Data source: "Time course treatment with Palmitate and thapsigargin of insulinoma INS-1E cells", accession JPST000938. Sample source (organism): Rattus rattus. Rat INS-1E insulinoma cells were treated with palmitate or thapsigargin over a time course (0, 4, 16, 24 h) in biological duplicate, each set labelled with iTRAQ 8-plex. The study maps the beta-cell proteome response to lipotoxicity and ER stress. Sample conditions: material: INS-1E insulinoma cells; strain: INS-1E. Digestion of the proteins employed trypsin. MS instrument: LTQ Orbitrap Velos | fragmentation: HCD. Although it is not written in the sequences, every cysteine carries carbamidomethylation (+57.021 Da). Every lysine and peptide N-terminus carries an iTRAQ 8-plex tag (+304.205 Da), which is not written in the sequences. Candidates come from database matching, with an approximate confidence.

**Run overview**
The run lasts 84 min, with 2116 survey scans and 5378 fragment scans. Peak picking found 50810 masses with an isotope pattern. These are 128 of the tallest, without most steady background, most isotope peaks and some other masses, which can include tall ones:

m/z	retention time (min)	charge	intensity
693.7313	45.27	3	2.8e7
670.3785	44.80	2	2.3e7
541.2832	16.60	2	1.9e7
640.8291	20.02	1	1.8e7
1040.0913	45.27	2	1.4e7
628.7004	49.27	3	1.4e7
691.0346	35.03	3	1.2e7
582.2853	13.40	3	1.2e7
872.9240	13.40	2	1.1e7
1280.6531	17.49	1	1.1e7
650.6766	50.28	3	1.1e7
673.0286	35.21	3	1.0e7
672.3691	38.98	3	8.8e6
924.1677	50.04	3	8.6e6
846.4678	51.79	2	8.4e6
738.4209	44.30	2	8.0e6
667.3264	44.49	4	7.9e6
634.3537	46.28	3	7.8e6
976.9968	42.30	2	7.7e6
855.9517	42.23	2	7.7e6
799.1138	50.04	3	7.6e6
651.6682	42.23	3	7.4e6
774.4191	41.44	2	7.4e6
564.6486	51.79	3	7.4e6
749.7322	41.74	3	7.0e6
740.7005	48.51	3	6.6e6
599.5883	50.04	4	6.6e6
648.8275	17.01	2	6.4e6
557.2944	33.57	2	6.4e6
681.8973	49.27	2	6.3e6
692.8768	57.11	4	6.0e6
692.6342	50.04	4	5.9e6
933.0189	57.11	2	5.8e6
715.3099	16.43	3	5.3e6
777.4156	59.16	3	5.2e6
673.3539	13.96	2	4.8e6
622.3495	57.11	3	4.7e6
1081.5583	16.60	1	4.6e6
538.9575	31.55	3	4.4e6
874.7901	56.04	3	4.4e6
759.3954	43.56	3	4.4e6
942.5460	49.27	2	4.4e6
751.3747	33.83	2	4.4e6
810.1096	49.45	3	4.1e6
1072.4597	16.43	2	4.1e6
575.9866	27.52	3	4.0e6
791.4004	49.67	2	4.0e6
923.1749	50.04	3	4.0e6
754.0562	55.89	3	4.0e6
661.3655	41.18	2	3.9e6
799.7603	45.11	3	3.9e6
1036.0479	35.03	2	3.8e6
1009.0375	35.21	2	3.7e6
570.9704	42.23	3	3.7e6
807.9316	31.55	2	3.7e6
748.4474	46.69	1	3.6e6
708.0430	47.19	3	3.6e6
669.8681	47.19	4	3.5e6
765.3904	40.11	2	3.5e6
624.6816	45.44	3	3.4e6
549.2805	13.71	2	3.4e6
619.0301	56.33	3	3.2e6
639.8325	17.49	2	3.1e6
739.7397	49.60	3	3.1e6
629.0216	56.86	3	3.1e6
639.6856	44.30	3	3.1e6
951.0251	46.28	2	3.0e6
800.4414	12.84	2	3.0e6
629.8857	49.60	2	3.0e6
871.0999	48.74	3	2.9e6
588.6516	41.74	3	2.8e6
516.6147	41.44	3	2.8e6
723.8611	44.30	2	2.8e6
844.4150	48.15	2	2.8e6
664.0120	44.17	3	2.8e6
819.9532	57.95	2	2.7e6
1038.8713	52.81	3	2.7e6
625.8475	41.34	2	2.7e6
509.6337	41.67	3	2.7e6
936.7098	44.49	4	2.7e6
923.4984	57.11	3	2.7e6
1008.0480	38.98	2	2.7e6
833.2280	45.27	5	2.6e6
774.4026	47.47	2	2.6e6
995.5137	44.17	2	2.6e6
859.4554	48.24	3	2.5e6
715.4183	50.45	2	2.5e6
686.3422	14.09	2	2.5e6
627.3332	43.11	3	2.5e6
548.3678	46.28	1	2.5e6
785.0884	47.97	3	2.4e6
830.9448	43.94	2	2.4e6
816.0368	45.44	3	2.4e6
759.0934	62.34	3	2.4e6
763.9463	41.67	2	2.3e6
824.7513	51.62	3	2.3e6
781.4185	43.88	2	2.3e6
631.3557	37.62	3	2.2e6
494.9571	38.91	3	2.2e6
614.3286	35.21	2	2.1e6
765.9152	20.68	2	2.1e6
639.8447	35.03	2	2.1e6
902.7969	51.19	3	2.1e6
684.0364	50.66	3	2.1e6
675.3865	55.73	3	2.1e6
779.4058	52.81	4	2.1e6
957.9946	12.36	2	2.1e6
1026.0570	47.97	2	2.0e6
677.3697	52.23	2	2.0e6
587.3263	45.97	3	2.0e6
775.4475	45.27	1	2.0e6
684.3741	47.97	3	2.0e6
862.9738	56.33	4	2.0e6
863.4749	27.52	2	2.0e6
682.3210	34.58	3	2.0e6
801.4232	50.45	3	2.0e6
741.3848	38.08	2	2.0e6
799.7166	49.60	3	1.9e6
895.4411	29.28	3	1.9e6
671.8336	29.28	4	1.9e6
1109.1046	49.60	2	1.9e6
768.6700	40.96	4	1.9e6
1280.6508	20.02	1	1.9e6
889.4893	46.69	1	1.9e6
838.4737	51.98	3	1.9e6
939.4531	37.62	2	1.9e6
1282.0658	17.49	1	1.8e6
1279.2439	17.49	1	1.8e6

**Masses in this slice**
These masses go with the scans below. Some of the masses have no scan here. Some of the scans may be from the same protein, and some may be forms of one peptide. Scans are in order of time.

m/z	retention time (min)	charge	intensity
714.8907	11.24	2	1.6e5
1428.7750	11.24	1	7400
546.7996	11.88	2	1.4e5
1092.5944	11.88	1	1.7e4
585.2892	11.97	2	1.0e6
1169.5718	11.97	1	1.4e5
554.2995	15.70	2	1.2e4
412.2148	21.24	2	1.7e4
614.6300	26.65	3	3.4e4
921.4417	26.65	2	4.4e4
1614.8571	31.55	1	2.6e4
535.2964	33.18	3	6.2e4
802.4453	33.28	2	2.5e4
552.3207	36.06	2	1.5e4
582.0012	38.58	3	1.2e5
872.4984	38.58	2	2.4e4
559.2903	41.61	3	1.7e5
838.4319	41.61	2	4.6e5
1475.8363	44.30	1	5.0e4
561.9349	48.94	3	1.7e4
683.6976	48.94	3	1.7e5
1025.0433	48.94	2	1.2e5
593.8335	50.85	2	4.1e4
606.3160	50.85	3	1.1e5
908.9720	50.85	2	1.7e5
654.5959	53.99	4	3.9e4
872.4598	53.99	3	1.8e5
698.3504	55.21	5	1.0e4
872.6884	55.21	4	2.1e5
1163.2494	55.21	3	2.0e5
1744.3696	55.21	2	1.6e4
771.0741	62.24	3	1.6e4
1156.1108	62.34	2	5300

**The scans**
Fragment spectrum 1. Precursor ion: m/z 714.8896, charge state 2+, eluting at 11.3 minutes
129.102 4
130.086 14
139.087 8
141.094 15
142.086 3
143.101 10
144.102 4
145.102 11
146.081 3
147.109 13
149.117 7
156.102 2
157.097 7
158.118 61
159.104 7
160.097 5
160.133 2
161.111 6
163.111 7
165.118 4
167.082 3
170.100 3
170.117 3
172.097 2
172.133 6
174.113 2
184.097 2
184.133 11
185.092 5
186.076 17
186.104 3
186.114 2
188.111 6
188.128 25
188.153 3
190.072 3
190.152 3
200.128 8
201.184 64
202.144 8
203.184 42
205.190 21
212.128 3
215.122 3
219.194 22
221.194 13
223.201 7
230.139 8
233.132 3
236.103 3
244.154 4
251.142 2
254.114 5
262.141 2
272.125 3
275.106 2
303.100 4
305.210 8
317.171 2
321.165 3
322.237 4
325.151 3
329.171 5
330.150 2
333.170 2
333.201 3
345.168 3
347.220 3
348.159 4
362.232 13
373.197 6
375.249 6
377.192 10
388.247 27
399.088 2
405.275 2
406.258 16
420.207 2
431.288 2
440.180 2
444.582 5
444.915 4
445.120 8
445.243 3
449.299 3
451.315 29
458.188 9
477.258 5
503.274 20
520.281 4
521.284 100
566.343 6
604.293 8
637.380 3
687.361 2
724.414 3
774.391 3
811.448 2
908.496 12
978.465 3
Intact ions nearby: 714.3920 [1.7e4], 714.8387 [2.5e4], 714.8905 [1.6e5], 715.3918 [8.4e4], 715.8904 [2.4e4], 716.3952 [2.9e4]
Fragment ions: 451.315 is y1 | 566.343 is y2 | 637.380 is y3 | 724.414 is y4 | 811.448 is y5 | 908.496 is y6 | 406.258 is b1 | 521.284 is b2 | 978.465 is b7 | 503.274 is b2-H2O | 687.361 is b4-H2O | 774.391 is b5-H2O | 254.114 is int(PSS-H2O) | 272.125 is int(PSS) | 458.188 is int(PSSAD) | 305.210 is cleaved tag
What it could be:
#1 TDPSSADK - 99%
Protein: GrpE protein homolog 1, mitochondrial (Grpel1, P97576, Rattus norvegicus)

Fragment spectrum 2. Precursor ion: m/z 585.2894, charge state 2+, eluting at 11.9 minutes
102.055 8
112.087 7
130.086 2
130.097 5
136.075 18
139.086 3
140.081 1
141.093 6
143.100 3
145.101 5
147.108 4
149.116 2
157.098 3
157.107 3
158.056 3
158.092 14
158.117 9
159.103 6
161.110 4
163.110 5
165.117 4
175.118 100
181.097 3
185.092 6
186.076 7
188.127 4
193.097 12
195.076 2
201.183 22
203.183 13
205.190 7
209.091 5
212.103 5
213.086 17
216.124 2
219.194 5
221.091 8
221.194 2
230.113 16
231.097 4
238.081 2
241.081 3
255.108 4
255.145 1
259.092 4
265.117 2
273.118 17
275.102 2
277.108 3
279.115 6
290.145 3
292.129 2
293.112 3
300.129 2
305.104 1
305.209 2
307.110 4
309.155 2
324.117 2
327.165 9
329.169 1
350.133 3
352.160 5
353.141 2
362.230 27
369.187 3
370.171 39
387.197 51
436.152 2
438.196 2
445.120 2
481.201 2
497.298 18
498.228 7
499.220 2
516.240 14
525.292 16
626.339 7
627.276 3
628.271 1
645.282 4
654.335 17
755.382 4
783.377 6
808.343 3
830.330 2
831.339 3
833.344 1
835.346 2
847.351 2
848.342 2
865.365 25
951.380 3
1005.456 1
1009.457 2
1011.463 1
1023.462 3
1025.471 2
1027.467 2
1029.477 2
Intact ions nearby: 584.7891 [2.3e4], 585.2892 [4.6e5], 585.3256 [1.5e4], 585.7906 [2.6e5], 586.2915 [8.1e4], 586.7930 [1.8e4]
Fragment ions: 175.118 is y1 | 290.145 is y2 | 387.197 is y3 | 516.240 is y4 | 645.282 is y5 | 808.343 is y6 | 362.230 is b1 | 525.292 is b2 | 654.335 is b3 | 783.377 is b4 | 157.107 is y1-H2O | 158.092 is y1-NH3 | 273.118 is y2-NH3 | 369.187 is y3-H2O | 370.171 is y3-NH3 | 498.228 is y4-H2O | 627.276 is y5-H2O | 497.298 is a2 | 626.339 is a3 | 755.382 is a4 | 185.092 is int(PD-CO) | 213.086 is int(PD) | 231.097 is int(EE-CO) | 241.081 is int(EE-H2O) | 259.092 is int(EE) | 265.117 is int(YE-CO) | 275.102 is int(YE-H2O) | 293.112 is int(YE) | 102.055 is imm E | 112.087 is imm R-NH3 | 136.075 is imm Y | 305.209 is cleaved tag | 628.271 is y5-H2O 13C
What it could be:
#1 GYEEPDR - 99%
Protein: Transferrin receptor protein 1 (Tfrc, Q99376, Rattus norvegicus)

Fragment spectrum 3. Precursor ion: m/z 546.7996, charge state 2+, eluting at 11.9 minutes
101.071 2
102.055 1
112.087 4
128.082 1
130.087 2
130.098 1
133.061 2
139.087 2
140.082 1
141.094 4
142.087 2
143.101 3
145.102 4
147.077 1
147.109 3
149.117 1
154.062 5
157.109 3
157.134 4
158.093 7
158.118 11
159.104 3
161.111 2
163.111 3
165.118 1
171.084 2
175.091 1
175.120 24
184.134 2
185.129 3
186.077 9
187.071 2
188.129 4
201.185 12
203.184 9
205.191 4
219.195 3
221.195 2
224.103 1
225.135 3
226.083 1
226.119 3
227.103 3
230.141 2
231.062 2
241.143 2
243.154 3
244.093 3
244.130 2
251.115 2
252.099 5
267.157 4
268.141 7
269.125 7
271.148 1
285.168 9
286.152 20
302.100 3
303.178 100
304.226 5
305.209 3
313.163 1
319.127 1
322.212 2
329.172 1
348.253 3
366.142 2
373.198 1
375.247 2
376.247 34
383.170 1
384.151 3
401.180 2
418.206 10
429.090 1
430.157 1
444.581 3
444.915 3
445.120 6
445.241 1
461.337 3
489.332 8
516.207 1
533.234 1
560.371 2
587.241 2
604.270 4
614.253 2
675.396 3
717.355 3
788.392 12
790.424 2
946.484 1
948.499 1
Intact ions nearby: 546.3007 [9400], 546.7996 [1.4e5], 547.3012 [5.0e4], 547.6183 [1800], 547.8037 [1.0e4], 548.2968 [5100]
Fragment ions: 175.120 is y1 | 303.178 is y2 | 418.206 is y3 | 533.234 is y4 | 604.270 is y5 | 717.355 is y6 | 376.247 is b1 | 489.332 is b2 | 560.371 is b3 | 675.396 is b4 | 790.424 is b5 | 157.109 is y1-H2O | 158.093 is y1-NH3 | 285.168 is y2-H2O | 286.152 is y2-NH3 | 401.180 is y3-NH3 | 516.207 is y4-NH3 | 587.241 is y5-NH3 | 348.253 is a1 | 461.337 is a2 | 157.134 is int(IA-CO) | 185.129 is int(IA) | 187.071 is int(AD) | 231.062 is int(DD) | 244.093 is int(DQ) | 302.100 is int(ADD) | 430.157 is int(ADDQ) | 101.071 is imm Q | 112.087 is imm R-NH3 | 305.209 is cleaved tag
What it could be:
#1 AIADDQR - 99%
Protein: Ubiquitin conjugation factor E4 (Ube4b, A0A8I6GAW9, Rattus norvegicus)

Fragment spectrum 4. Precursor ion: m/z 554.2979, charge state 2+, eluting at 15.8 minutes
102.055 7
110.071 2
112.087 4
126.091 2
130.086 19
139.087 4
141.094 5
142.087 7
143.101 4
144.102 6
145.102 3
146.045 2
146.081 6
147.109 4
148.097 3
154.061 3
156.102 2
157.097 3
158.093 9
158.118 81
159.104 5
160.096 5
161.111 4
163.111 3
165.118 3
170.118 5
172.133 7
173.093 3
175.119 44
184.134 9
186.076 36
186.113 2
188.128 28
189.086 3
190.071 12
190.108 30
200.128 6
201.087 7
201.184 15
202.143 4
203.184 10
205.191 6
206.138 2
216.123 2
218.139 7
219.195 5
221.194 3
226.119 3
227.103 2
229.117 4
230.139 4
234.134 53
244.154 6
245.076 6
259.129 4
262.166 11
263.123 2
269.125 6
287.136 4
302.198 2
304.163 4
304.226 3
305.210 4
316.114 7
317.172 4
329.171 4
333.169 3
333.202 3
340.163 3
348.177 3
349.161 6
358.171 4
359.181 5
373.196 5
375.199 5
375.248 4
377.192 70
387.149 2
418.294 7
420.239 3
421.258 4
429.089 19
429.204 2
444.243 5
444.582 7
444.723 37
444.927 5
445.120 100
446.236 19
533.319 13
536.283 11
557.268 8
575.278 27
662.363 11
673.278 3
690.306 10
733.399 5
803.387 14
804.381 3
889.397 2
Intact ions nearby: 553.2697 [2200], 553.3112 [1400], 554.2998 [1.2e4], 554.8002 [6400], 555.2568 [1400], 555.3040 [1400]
Fragment ions: 175.119 is y1 | 304.163 is y2 | 375.199 is y3 | 446.236 is y4 | 575.278 is y5 | 690.306 is y6 | 418.294 is b1 | 533.319 is b2 | 662.363 is b3 | 733.399 is b4 | 158.093 is y1-NH3 | 287.136 is y2-NH3 | 358.171 is y3-NH3 | 429.204 is y4-NH3 | 557.268 is y5-H2O | 673.278 is y6-NH3 | 102.055 is imm E | 112.087 is imm R-NH3 | 305.210 is cleaved tag
What it could be:
#1 IDEAAER - 45%
#2 LDEAAER - 45%
Leucine and isoleucine cannot be told apart here.
Protein: TIMP metallopeptidase inhibitor 2 (Cep295nl, A0A8I6A1H9, Rattus norvegicus)

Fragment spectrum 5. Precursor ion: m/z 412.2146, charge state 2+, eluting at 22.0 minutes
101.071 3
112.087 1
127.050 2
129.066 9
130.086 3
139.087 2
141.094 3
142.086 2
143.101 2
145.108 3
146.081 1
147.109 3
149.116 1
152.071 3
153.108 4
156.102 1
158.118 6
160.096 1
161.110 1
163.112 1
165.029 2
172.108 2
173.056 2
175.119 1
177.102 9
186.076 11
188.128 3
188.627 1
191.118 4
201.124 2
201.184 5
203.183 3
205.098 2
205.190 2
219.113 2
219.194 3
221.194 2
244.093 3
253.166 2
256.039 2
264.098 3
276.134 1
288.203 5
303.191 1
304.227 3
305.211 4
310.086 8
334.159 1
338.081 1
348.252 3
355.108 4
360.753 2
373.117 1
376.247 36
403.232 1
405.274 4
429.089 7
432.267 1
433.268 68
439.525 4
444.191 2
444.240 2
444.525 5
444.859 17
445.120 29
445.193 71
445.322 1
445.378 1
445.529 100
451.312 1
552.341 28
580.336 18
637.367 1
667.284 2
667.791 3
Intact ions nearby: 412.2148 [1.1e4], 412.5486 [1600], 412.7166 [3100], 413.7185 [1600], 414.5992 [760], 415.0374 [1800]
Fragment ions: none
What it could be: no peptide assigned

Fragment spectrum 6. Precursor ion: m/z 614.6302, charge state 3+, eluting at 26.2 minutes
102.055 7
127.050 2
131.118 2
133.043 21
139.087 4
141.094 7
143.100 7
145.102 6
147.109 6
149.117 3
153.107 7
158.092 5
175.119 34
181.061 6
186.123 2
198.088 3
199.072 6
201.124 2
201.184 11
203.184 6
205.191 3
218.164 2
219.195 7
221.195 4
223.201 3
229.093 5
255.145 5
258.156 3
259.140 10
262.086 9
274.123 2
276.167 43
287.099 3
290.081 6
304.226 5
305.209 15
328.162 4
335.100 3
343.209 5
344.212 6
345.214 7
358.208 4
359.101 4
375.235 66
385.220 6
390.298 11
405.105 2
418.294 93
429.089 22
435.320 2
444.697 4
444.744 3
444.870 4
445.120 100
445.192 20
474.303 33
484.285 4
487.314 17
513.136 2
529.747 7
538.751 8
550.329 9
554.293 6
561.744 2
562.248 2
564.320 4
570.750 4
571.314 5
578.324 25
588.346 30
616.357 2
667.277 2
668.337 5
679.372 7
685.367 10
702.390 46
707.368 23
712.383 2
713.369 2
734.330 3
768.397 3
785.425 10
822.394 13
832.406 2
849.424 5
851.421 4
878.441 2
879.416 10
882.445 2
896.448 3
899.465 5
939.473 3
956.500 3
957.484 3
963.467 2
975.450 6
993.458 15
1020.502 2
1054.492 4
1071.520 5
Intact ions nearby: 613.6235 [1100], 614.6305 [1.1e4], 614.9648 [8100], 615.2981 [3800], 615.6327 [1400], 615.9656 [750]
Fragment ions: 175.119 is y1 | 276.167 is y2 | 375.235 is y3 | 474.303 is y4 | 588.346 is y5 | 702.390 is y6 | 849.424 is y7 | 963.467 is y8 | 418.294 is b1 | 578.324 is b2 | 707.368 is b3 | 822.394 is b4 | 879.416 is b5 | 993.458 is b6 | 158.092 is y1-NH3 | 258.156 is y2-H2O | 259.140 is y2-NH3 | 358.208 is y3-NH3 | 571.314 is y5-NH3 | 685.367 is y6-NH3 | 785.425 is y7-CH4SO | 832.406 is y7-NH3 | 899.465 is y8-CH4SO | 956.500 is y9-CH4SO | 1071.520 is y10-CH4SO | 975.450 is b6-H2O | 390.298 is a1 | 550.329 is a2 | 679.372 is a3 | 851.421 is a5 | 201.124 is int(VT) | 229.093 is int(NN) | 262.086 is int(NM[Oxidation]) | 287.099 is int(N[Deamidated]GN) | 290.081 is int(CE) | 328.162 is int(NNV) | 405.105 is int(CEN[Deamidated]) | 102.055 is imm E | 133.043 is imm C(cam) | 305.209 is cleaved tag
What it could be:
#1 LCEN[Deamidated]GNM[Oxidation]NNVVTR - 99%
Protein: Ubiquitin carboxyl-terminal hydrolase 15 (Usp15, Q9R085, Rattus norvegicus)

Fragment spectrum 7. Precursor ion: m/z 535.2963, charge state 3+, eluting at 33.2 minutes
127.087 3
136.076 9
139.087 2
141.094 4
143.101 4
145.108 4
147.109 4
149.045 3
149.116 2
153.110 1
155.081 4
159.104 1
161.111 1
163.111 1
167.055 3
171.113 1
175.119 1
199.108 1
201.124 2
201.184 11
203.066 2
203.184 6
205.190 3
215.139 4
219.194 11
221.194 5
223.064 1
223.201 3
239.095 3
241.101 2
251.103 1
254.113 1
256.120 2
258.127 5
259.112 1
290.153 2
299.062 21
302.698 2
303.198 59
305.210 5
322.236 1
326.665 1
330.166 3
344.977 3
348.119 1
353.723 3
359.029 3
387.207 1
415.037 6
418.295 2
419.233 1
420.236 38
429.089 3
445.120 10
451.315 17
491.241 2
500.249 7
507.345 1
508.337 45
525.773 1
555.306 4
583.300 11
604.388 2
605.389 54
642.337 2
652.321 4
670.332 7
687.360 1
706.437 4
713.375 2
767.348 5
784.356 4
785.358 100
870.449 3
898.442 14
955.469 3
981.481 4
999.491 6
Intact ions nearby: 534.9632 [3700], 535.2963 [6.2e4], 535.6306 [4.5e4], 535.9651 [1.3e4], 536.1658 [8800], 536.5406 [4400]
Fragment ions: 451.315 is y1 | 508.337 is y2 | 605.389 is y3 | 303.198 is y3++ | 706.437 is y4 | 353.723 is y4++ | 420.236 is b1 | 583.300 is b2 | 670.332 is b3 | 785.358 is b4 | 898.442 is b5 | 999.491 is b6 | 652.321 is b3-H2O | 767.348 is b4-H2O | 981.481 is b6-H2O | 555.306 is a2 | 642.337 is a3 | 870.449 is a5 | 127.087 is int(PG-CO) | 155.081 is int(PG) | 171.113 is int(TP-CO) | 199.108 is int(TP) | 203.066 is int(SD) | 215.139 is int(IT) | 251.103 is int(YS) | 330.166 is int(DIT) | 136.076 is imm Y | 305.210 is cleaved tag
What it could be:
#1 DYSDITPGK - 99%
Protein: Transcription initiation factor IIE subunit beta (Gtf2e2, D3ZCP9, Rattus norvegicus)

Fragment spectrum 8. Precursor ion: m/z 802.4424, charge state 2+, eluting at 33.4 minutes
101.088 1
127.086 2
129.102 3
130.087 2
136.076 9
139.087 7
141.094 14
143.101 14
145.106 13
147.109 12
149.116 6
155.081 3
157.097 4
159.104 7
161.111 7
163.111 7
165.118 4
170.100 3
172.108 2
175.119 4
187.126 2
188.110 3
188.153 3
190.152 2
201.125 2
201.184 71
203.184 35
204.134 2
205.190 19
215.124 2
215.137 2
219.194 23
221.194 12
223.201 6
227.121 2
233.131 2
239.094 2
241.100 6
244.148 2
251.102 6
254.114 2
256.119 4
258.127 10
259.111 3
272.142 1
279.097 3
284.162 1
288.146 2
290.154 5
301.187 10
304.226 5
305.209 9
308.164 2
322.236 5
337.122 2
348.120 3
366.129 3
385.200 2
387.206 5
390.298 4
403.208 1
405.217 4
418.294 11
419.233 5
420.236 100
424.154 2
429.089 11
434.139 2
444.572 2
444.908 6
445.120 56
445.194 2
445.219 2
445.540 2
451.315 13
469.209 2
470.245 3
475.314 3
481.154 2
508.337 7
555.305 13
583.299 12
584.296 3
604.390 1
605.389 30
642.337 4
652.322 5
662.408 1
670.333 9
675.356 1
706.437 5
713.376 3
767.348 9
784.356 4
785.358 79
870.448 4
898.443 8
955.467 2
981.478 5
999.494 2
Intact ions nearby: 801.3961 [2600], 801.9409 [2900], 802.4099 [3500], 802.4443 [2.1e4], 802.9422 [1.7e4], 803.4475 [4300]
Same neutral mass as scan 7, at another charge and at about the same time. Shared peaks include scan 7's b3, b4, b5, b6, y1, y2, y3 and y4.
Fragment ions: 451.315 is y1 | 508.337 is y2 | 605.389 is y3 | 706.437 is y4 | 420.236 is b1 | 583.299 is b2 | 670.333 is b3 | 785.358 is b4 | 898.443 is b5 | 999.494 is b6 | 652.322 is b3-H2O | 767.348 is b4-H2O | 981.478 is b6-H2O | 555.305 is a2 | 642.337 is a3 | 870.448 is a5 | 348.120 is int(YSD-H2O) | 366.129 is int(YSD) | 136.076 is imm Y | 305.209 is cleaved tag | 584.296 is b2 13C
What it could be:
#1 DYSDITPGK - 99%
Protein: Transcription initiation factor IIE subunit beta (Gtf2e2, D3ZCP9, Rattus norvegicus)

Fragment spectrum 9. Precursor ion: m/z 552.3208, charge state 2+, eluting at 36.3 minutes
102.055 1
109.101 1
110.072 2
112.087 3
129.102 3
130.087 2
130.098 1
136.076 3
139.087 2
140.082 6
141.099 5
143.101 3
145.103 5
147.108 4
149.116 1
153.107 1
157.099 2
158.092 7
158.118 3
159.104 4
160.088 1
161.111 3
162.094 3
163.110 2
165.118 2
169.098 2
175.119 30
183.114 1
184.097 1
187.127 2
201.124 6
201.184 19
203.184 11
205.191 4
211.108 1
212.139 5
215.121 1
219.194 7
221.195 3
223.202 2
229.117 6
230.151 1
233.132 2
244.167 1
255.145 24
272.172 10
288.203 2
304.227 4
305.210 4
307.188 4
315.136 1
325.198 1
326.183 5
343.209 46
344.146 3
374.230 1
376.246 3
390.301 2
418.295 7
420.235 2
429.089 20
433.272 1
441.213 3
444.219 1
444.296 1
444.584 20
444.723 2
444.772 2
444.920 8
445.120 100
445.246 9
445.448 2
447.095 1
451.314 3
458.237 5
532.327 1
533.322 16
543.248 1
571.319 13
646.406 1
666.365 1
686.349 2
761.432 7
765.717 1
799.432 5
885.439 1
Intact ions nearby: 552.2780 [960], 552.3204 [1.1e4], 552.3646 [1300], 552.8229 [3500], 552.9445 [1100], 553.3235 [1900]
Fragment ions: 175.119 is y1 | 272.172 is y2 | 343.209 is y3 | 458.237 is y4 | 571.319 is y5 | 686.349 is y6 | 418.295 is b1 | 533.322 is b2 | 646.406 is b3 | 761.432 is b4 | 158.092 is y1-NH3 | 255.145 is y2-NH3 | 325.198 is y3-H2O | 326.183 is y3-NH3 | 441.213 is y4-NH3 | 390.301 is a1 | 344.146 is int(DID) | 112.087 is imm R-NH3 | 305.210 is cleaved tag
What it could be:
#1 LDIDAPR - 99%
Protein: SEC14-like protein 1 (Sec14l1, A6HL08, Rattus norvegicus)

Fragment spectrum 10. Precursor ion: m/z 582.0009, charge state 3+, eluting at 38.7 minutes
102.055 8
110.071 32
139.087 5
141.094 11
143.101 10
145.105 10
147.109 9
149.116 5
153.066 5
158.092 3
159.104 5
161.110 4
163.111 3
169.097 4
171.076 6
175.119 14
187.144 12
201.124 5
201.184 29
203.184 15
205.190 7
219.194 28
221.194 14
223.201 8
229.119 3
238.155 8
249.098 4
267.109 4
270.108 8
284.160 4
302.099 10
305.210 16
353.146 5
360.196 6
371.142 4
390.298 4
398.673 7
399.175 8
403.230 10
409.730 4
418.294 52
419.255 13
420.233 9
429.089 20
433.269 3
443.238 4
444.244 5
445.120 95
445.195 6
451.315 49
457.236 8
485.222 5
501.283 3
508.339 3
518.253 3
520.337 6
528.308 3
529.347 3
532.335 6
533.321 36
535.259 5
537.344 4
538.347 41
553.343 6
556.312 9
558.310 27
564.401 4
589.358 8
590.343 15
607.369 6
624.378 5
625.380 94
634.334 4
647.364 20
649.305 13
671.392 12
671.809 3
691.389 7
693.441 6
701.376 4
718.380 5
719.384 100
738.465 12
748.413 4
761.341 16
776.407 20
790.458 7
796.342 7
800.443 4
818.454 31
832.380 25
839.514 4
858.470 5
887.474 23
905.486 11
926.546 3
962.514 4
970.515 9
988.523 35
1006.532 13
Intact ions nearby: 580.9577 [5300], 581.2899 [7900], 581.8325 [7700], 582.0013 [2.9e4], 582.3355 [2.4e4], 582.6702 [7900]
Fragment ions: 451.315 is y1 | 538.347 is y2 | 625.380 is y3 | 738.465 is y4 | 839.514 is y5 | 926.546 is y6 | 418.294 is b1 | 533.321 is b2 | 590.343 is b3 | 719.384 is b4 | 818.454 is b5 | 905.486 is b6 | 1006.532 is b7 | 520.337 is y2-H2O | 607.369 is y3-H2O | 701.376 is b4-H2O | 800.443 is b5-H2O | 887.474 is b6-H2O | 988.523 is b7-H2O | 390.298 is a1 | 691.389 is a4 | 790.458 is a5 | 201.124 is int(IS) | 229.119 is int(EV) | 302.099 is int(N[Deamidated]GE) | 102.055 is imm E | 305.210 is cleaved tag
What it could be:
#1 IN[Deamidated]GEVSTISSK - 98%
Protein: CD2-associated protein (Cd2ap, F1LRS8, Rattus norvegicus)

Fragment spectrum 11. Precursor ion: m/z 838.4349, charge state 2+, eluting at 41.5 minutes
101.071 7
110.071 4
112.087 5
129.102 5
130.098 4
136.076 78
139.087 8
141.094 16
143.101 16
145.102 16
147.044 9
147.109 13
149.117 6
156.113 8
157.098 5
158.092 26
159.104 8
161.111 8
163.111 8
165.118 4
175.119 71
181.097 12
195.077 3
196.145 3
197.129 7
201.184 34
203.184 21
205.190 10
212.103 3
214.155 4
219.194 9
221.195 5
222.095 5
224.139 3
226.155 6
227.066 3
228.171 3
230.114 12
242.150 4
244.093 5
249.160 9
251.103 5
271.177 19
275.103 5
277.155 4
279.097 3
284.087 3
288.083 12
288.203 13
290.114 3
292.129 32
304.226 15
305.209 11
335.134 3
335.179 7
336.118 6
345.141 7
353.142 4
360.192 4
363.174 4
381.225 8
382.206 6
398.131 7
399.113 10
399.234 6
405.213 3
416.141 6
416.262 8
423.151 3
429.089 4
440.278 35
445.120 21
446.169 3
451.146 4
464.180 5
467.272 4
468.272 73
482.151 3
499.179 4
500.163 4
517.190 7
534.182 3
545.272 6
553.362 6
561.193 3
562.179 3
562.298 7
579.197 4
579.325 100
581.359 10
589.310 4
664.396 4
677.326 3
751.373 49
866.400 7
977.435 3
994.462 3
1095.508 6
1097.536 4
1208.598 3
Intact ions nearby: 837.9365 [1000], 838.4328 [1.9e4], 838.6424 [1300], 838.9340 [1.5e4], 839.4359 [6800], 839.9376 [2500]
Fragment ions: 175.119 is y1 | 288.203 is y2 | 416.262 is y3 | 579.325 is y4 | 751.373 is y6 | 866.400 is y7 | 994.462 is y8 | 1095.508 is y9 | 1208.598 is y10 | 468.272 is b1 | 581.359 is b2 | 1097.536 is b7 | 158.092 is y1-NH3 | 271.177 is y2-NH3 | 399.234 is y3-NH3 | 562.298 is y4-NH3 | 677.326 is y5-NH3 | 977.435 is y8-NH3 | 664.396 is b3-H2O | 440.278 is a1 | 553.362 is a2 | 212.103 is int(TQ-H2O) | 214.155 is int(QL-CO) | 230.114 is int(TQ) | 242.150 is int(QL) | 244.093 is int(QN[Deamidated]) | 251.103 is int(DY-CO) | 279.097 is int(DY) | 288.083 is int(N[Deamidated]GD) | 292.129 is int(YQ) | 336.118 is int(GDY) | 345.141 is int(TQN[Deamidated]) | 405.213 is int(YQL) | 416.141 is int(QN[Deamidated]GD) | 451.146 is int(N[Deamidated]GDY) | 464.180 is int(GDYQ) | 101.071 is imm Q | 112.087 is imm R-NH3 | 136.076 is imm Y | 305.209 is cleaved tag
What it could be:
#1 YITQN[Deamidated]GDYQLR - 99%
Protein: AP-1 complex subunit mu-1 (Ap1m1, Q32Q06, Rattus norvegicus)

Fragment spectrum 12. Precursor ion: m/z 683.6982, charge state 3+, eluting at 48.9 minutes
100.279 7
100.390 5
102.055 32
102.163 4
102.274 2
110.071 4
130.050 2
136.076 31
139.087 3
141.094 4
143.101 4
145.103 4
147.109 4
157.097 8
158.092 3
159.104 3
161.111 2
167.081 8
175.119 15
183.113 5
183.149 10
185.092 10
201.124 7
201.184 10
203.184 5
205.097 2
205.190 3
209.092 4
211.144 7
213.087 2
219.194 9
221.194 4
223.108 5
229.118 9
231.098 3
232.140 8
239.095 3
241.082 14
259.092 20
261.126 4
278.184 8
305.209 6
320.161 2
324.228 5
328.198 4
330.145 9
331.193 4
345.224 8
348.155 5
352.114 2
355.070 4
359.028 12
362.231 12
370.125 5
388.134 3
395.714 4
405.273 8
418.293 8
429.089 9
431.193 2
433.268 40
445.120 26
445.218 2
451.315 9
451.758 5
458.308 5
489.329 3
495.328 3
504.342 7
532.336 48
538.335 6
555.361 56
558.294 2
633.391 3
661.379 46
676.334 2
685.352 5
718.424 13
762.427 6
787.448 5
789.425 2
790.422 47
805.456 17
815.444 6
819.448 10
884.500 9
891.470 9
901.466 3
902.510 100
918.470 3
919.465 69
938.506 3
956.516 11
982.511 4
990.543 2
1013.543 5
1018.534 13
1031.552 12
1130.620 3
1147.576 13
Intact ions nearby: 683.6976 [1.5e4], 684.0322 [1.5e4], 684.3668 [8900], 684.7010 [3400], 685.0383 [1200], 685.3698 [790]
Fragment ions: 175.119 is y1 | 232.140 is y2 | 345.224 is y3 | 458.308 is y4 | 555.361 is y5 | 278.184 is y5++ | 718.424 is y6 | 805.456 is y7 | 902.510 is y8 | 451.758 is y8++ | 1031.552 is y9 | 1130.620 is y10 | 362.231 is b1 | 433.268 is b2 | 532.336 is b3 | 661.379 is b4 | 790.422 is b5 | 919.465 is b6 | 1018.534 is b7 | 1147.576 is b8 | 158.092 is y1-NH3 | 328.198 is y3-NH3 | 538.335 is y5-NH3 | 787.448 is y7-H2O | 884.500 is y8-H2O | 1013.543 is y9-H2O | 405.273 is a2 | 504.342 is a3 | 633.391 is a4 | 762.427 is a5 | 891.470 is a6 | 990.543 is a7 | 157.097 is int(PS-CO) | 167.081 is int(PS-H2O) | 183.149 is int(PI-CO) | 185.092 is int(PS) | 201.124 is int(VE-CO) | 211.144 is int(PI) | 229.118 is int(VE) | 231.098 is int(EE-CO) | 241.082 is int(EE-H2O) | 259.092 is int(EE) | 261.126 is int(YP) | 324.228 is int(PIL) | 330.145 is int(PSY-H2O) | 348.155 is int(PSY) | 370.125 is int(EEE-H2O) | 388.134 is int(EEE) | 558.294 is int(PSYPI) | 102.055 is imm E | 136.076 is imm Y | 305.209 is cleaved tag
What it could be:
#1 GAVEEEVEPSYPILGR - 99%
Protein: Supervillin (Svil, A0A8I6GFU3, Rattus norvegicus)

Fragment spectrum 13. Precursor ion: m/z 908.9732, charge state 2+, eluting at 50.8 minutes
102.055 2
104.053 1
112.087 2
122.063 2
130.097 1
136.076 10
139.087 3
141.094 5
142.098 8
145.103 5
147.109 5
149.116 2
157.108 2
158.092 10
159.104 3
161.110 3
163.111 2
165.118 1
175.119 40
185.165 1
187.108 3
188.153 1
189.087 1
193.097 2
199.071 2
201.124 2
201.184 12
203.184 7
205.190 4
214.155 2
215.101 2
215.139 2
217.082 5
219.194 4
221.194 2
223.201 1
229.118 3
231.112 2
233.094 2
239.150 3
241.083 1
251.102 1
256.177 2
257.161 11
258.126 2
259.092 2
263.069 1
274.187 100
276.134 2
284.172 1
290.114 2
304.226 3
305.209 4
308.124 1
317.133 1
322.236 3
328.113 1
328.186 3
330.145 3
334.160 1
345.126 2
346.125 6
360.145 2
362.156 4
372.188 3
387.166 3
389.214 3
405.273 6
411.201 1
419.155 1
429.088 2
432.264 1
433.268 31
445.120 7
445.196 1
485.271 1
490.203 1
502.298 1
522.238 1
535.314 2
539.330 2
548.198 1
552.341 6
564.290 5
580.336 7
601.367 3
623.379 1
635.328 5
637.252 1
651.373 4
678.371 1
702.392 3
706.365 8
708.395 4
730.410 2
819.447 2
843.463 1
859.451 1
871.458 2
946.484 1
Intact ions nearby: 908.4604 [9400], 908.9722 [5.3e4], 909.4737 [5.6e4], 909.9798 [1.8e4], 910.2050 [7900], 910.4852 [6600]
Fragment ions: 175.119 is y1 | 274.187 is y2 | 389.214 is y3 | 502.298 is y4 | 601.367 is y5 | 730.410 is y6 | 859.451 is y7 | 946.484 is y8 | 433.268 is b1 | 580.336 is b2 | 651.373 is b3 | 708.395 is b4 | 871.458 is b5 | 157.108 is y1-H2O | 158.092 is y1-NH3 | 256.177 is y2-H2O | 257.161 is y2-NH3 | 372.188 is y3-NH3 | 485.271 is y4-NH3 | 405.273 is a1 | 552.341 is a2 | 623.379 is a3 | 843.463 is a5 | 187.108 is int(DV-CO) | 189.087 is int(SE-CO) | 199.071 is int(SE-H2O) | 201.124 is int(EV-CO) | 215.101 is int(DV) | 217.082 is int(SE) | 229.118 is int(EV) | 233.094 is int(YS-H2O) | 241.083 is int(EE-H2O) | 251.102 is int(YS) | 259.092 is int(EE) | 276.134 is int(FAG) | 290.114 is int(GYS-H2O) | 308.124 is int(GYS) | 328.113 is int(SEE-H2O) | 328.186 is int(VLD) | 346.125 is int(SEE) | 445.196 is int(SEEV) | 102.055 is imm E | 112.087 is imm R-NH3 | 136.076 is imm Y | 305.209 is cleaved tag
What it could be:
#1 QFAGYSEEVLDVR - 99%
Protein: Transducin beta-like protein 3 (Tbl3, Q5U2W5, Rattus norvegicus)

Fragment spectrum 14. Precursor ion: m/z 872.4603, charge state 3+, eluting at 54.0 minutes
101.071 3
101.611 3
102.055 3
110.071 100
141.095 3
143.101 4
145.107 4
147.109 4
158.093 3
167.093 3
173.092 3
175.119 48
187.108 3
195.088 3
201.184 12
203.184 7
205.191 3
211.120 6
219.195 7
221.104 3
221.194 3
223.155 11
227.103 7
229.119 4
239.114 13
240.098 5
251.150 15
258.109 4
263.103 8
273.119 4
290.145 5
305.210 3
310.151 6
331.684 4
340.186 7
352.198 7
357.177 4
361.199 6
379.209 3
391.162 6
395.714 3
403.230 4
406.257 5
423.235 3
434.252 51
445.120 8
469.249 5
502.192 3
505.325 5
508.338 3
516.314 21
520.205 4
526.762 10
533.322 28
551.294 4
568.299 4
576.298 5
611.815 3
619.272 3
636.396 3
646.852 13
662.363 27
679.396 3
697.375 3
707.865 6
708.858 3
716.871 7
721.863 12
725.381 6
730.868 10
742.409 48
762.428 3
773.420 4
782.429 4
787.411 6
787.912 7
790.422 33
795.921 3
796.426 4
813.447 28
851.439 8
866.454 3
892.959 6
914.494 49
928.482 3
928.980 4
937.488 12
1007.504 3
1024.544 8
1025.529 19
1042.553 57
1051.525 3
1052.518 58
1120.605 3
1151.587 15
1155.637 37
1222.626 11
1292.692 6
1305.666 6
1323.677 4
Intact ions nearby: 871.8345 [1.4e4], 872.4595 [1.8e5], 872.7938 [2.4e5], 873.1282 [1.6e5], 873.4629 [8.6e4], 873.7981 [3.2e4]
Fragment ions: 175.119 is y1 | 290.145 is y2 | 403.230 is y3 | 516.314 is y4 | 742.409 is y6 | 813.447 is y7 | 914.494 is y8 | 1042.553 is y9 | 1155.637 is y10 | 1292.692 is y11 | 646.852 is y11++ | 697.375 is y12++ | 782.429 is y14++ | 434.252 is b1 | 533.322 is b2 | 662.363 is b3 | 790.422 is b4 | 937.488 is b5 | 1052.518 is b6 | 1151.587 is b7 | 1222.626 is b8 | 1323.677 is b9 | 730.868 is b10++ | 787.411 is b11++ | 851.439 is b12++ | 158.093 is y1-NH3 | 273.119 is y2-NH3 | 725.381 is y6-NH3 | 796.426 is y7-NH3 | 1024.544 is y9-H2O | 1025.529 is y9-NH3 | 1305.666 is b9-H2O | 721.863 is b10-H2O++ | 892.959 is b13-H2O++ | 928.482 is b14-H2O++ | 406.257 is a1 | 505.325 is a2 | 762.428 is a4 | 866.454 is precursor-H2O+++ | 173.092 is int(AT) | 211.120 is int(TH-CO) | 221.104 is int(TH-H2O) | 223.155 is int(HL-CO) | 227.103 is int(PE) | 229.119 is int(VE) | 239.114 is int(TH) | 240.098 is int(EQ-H2O) | 251.150 is int(HL) | 258.109 is int(EQ) | 263.103 is int(FD) | 310.151 is int(ATH) | 340.186 is int(PEL) | 352.198 is int(THL) | 357.177 is int(VEQ) | 379.209 is int(HLQ) | 391.162 is int(QFD) | 423.235 is int(ATHL) | 520.205 is int(EQFD) | 568.299 is int(PELLD) | 101.071 is imm Q | 102.055 is imm E | 110.071 is imm H | 305.210 is cleaved tag | 787.912 is b11++ 13C | 928.980 is b14-H2O++ 13C
What it could be:
#1 EVEQFDVATHLQTAPELLDR - 99%
Protein: U3 small nucleolar RNA-associated protein 11 (Utp11, A6IS47, Rattus norvegicus)

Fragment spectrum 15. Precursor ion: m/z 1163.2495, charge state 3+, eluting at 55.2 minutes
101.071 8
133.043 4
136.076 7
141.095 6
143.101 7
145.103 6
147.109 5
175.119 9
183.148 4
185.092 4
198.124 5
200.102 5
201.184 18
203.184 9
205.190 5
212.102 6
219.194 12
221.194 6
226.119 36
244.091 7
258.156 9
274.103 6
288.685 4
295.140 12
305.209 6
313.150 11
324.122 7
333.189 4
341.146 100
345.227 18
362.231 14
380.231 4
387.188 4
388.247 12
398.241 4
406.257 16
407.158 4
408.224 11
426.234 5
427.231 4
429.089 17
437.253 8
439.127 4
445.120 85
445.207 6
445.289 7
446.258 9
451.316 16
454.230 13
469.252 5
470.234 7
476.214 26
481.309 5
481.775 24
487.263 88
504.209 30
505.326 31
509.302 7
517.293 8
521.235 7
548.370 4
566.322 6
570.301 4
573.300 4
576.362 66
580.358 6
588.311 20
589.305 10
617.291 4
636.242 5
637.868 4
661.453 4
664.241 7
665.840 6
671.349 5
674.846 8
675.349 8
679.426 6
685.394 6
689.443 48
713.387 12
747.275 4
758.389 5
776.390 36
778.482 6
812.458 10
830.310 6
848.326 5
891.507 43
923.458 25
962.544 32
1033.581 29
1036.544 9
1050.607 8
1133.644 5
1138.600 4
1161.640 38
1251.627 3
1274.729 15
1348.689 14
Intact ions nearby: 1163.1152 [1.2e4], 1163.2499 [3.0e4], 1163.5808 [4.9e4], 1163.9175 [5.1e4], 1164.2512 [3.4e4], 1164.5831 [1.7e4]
Fragment ions: 175.119 is y1 | 333.189 is y3 | 487.263 is y5 | 588.311 is y6 | 776.390 is y8 | 923.458 is y9 | 1036.544 is y10 | 1251.627 is y13 | 1348.689 is y14 | 674.846 is y14++ | 406.257 is b1 | 505.326 is b2 | 576.362 is b3 | 689.443 is b4 | 891.507 is b6 | 962.544 is b7 | 1033.581 is b8 | 1161.640 is b9 | 1274.729 is b10 | 258.156 is y2-H2O | 469.252 is y5-H2O | 470.234 is y5-NH3 | 570.301 is y6-H2O | 671.349 is y7-H2O | 758.389 is y8-H2O | 665.840 is y14-H2O++ | 548.370 is a3 | 661.453 is a4 | 1133.644 is a9 | 198.124 is int(PQ-CO) | 200.102 is int(AQ) | 212.102 is int(PGG) | 226.119 is int(PQ) | 244.091 is int(QD) | 274.103 is int(SDA) | 313.150 is int(TPGG) | 341.146 is int(PQD) | 387.188 is int(AISD) | 407.158 is int(QDY) | 426.234 is int(PGGTL) | 439.127 is int(DYC) | 454.230 is int(LPQD) | 504.209 is int(PQDY) | 573.300 is int(PGGTLF) | 664.241 is int(PQDYC) | 101.071 is imm Q | 133.043 is imm C(cam) | 136.076 is imm Y | 305.209 is cleaved tag | 589.305 is y6 13C | 675.349 is y14++ 13C
What it could be:
#1 TVAISDAAQLPQDYCTTPGGTLFSTTPGGTR - 99%
Protein: Eukaryotic translation initiation factor 4E binding protein 2 (Eif4ebp2, A0A0G2K113, Rattus norvegicus)

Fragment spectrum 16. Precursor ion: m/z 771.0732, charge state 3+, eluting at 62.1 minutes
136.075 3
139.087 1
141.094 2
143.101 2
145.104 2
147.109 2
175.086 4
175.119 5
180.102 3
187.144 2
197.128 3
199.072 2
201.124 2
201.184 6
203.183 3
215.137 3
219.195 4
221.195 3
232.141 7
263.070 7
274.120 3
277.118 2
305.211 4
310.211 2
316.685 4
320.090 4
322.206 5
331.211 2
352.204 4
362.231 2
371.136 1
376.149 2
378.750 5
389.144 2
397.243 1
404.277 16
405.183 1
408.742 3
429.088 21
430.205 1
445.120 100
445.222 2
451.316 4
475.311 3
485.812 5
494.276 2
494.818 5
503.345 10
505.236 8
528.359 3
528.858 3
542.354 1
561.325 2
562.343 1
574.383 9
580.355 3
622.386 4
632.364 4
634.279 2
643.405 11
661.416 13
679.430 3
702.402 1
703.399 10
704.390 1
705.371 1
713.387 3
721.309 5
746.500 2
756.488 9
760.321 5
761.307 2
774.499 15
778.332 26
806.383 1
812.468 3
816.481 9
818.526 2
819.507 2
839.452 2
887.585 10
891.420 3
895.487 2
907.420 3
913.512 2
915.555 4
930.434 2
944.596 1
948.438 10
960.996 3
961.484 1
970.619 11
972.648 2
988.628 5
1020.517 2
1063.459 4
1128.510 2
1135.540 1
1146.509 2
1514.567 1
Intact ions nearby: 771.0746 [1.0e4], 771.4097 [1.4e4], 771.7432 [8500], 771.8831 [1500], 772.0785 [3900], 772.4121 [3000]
Fragment ions: 175.119 is y1 | 232.141 is y2 | 505.236 is y5 | 634.279 is y6 | 721.309 is y7 | 778.332 is y8 | 891.420 is y9 | 948.438 is y10 | 1063.459 is y11 | 404.277 is b1 | 503.345 is b2 | 574.383 is b3 | 661.416 is b4 | 774.499 is b5 | 887.585 is b6 | 988.628 is b7 | 430.205 is y4-H2O | 760.321 is y8-H2O | 761.307 is y8-NH3 | 930.434 is y10-H2O | 1146.509 is y12-CH4SO | 643.405 is b4-H2O | 756.488 is b5-H2O | 970.619 is b7-H2O | 746.500 is a5 | 320.090 is int(M[Oxidation]DG) | 376.149 is int(LM[Oxidation]D) | 305.211 is cleaved tag
What it could be:
#1 VVASLLTLM[Oxidation]DGIGSEGSEGR - 99%
Protein: AFG2 AAA ATPase homolog A (Afg2a, A0A8I6A2A6, Rattus norvegicus)

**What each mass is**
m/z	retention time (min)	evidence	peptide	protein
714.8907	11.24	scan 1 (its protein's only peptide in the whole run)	TDPSSADK	Grpel1 (rests on one peptide)
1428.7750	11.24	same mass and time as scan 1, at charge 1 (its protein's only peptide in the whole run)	TDPSSADK	Grpel1 (rests on one peptide)
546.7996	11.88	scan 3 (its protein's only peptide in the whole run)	AIADDQR	Ube4b (rests on one peptide)
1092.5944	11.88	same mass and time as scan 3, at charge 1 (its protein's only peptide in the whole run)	AIADDQR	Ube4b (rests on one peptide)
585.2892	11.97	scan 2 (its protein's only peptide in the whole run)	GYEEPDR	Tfrc (rests on one peptide)
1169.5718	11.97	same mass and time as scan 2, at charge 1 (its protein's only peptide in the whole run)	GYEEPDR	Tfrc (rests on one peptide)
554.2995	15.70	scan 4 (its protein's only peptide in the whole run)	IDEAAER (I or L uncertain)	Cep295nl (rests on one peptide)
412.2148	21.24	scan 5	unknown	-
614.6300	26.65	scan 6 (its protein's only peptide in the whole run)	LCEN[Deamidated]GNM[Oxidation]NNVVTR	Usp15 (rests on one peptide)
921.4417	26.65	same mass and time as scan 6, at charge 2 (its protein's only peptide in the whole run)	LCEN[Deamidated]GNM[Oxidation]NNVVTR	Usp15 (rests on one peptide)
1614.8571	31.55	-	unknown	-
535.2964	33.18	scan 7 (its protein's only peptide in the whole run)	DYSDITPGK	Gtf2e2 (rests on one peptide)
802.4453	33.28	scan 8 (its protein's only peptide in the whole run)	DYSDITPGK	Gtf2e2 (rests on one peptide)
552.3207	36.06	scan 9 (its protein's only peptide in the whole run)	LDIDAPR	Sec14l1 (rests on one peptide)
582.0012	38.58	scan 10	IN[Deamidated]GEVSTISSK	Cd2ap
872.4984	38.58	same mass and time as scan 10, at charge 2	IN[Deamidated]GEVSTISSK	Cd2ap
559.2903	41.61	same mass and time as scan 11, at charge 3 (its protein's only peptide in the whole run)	YITQN[Deamidated]GDYQLR	Ap1m1 (rests on one peptide)
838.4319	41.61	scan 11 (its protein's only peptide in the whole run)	YITQN[Deamidated]GDYQLR	Ap1m1 (rests on one peptide)
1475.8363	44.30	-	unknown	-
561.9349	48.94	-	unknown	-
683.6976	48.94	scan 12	GAVEEEVEPSYPILGR	Svil
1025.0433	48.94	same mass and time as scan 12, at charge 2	GAVEEEVEPSYPILGR	Svil
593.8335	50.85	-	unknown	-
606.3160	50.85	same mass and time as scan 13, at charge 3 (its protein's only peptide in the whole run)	QFAGYSEEVLDVR	Tbl3 (rests on one peptide)
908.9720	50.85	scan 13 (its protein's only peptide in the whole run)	QFAGYSEEVLDVR	Tbl3 (rests on one peptide)
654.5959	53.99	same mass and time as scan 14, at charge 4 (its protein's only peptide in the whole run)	EVEQFDVATHLQTAPELLDR	Utp11 (rests on one peptide)
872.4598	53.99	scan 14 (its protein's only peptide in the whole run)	EVEQFDVATHLQTAPELLDR	Utp11 (rests on one peptide)
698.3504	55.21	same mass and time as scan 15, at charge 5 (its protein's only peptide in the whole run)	TVAISDAAQLPQDYCTTPGGTLFSTTPGGTR	Eif4ebp2 (rests on one peptide)
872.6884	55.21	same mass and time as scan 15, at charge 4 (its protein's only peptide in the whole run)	TVAISDAAQLPQDYCTTPGGTLFSTTPGGTR	Eif4ebp2 (rests on one peptide)
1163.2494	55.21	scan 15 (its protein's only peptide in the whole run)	TVAISDAAQLPQDYCTTPGGTLFSTTPGGTR	Eif4ebp2 (rests on one peptide)
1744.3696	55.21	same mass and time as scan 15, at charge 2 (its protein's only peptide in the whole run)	TVAISDAAQLPQDYCTTPGGTLFSTTPGGTR	Eif4ebp2 (rests on one peptide)
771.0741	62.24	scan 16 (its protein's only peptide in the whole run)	VVASLLTLM[Oxidation]DGIGSEGSEGR	Afg2a (rests on one peptide)
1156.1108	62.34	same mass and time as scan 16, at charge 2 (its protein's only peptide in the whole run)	VVASLLTLM[Oxidation]DGIGSEGSEGR	Afg2a (rests on one peptide)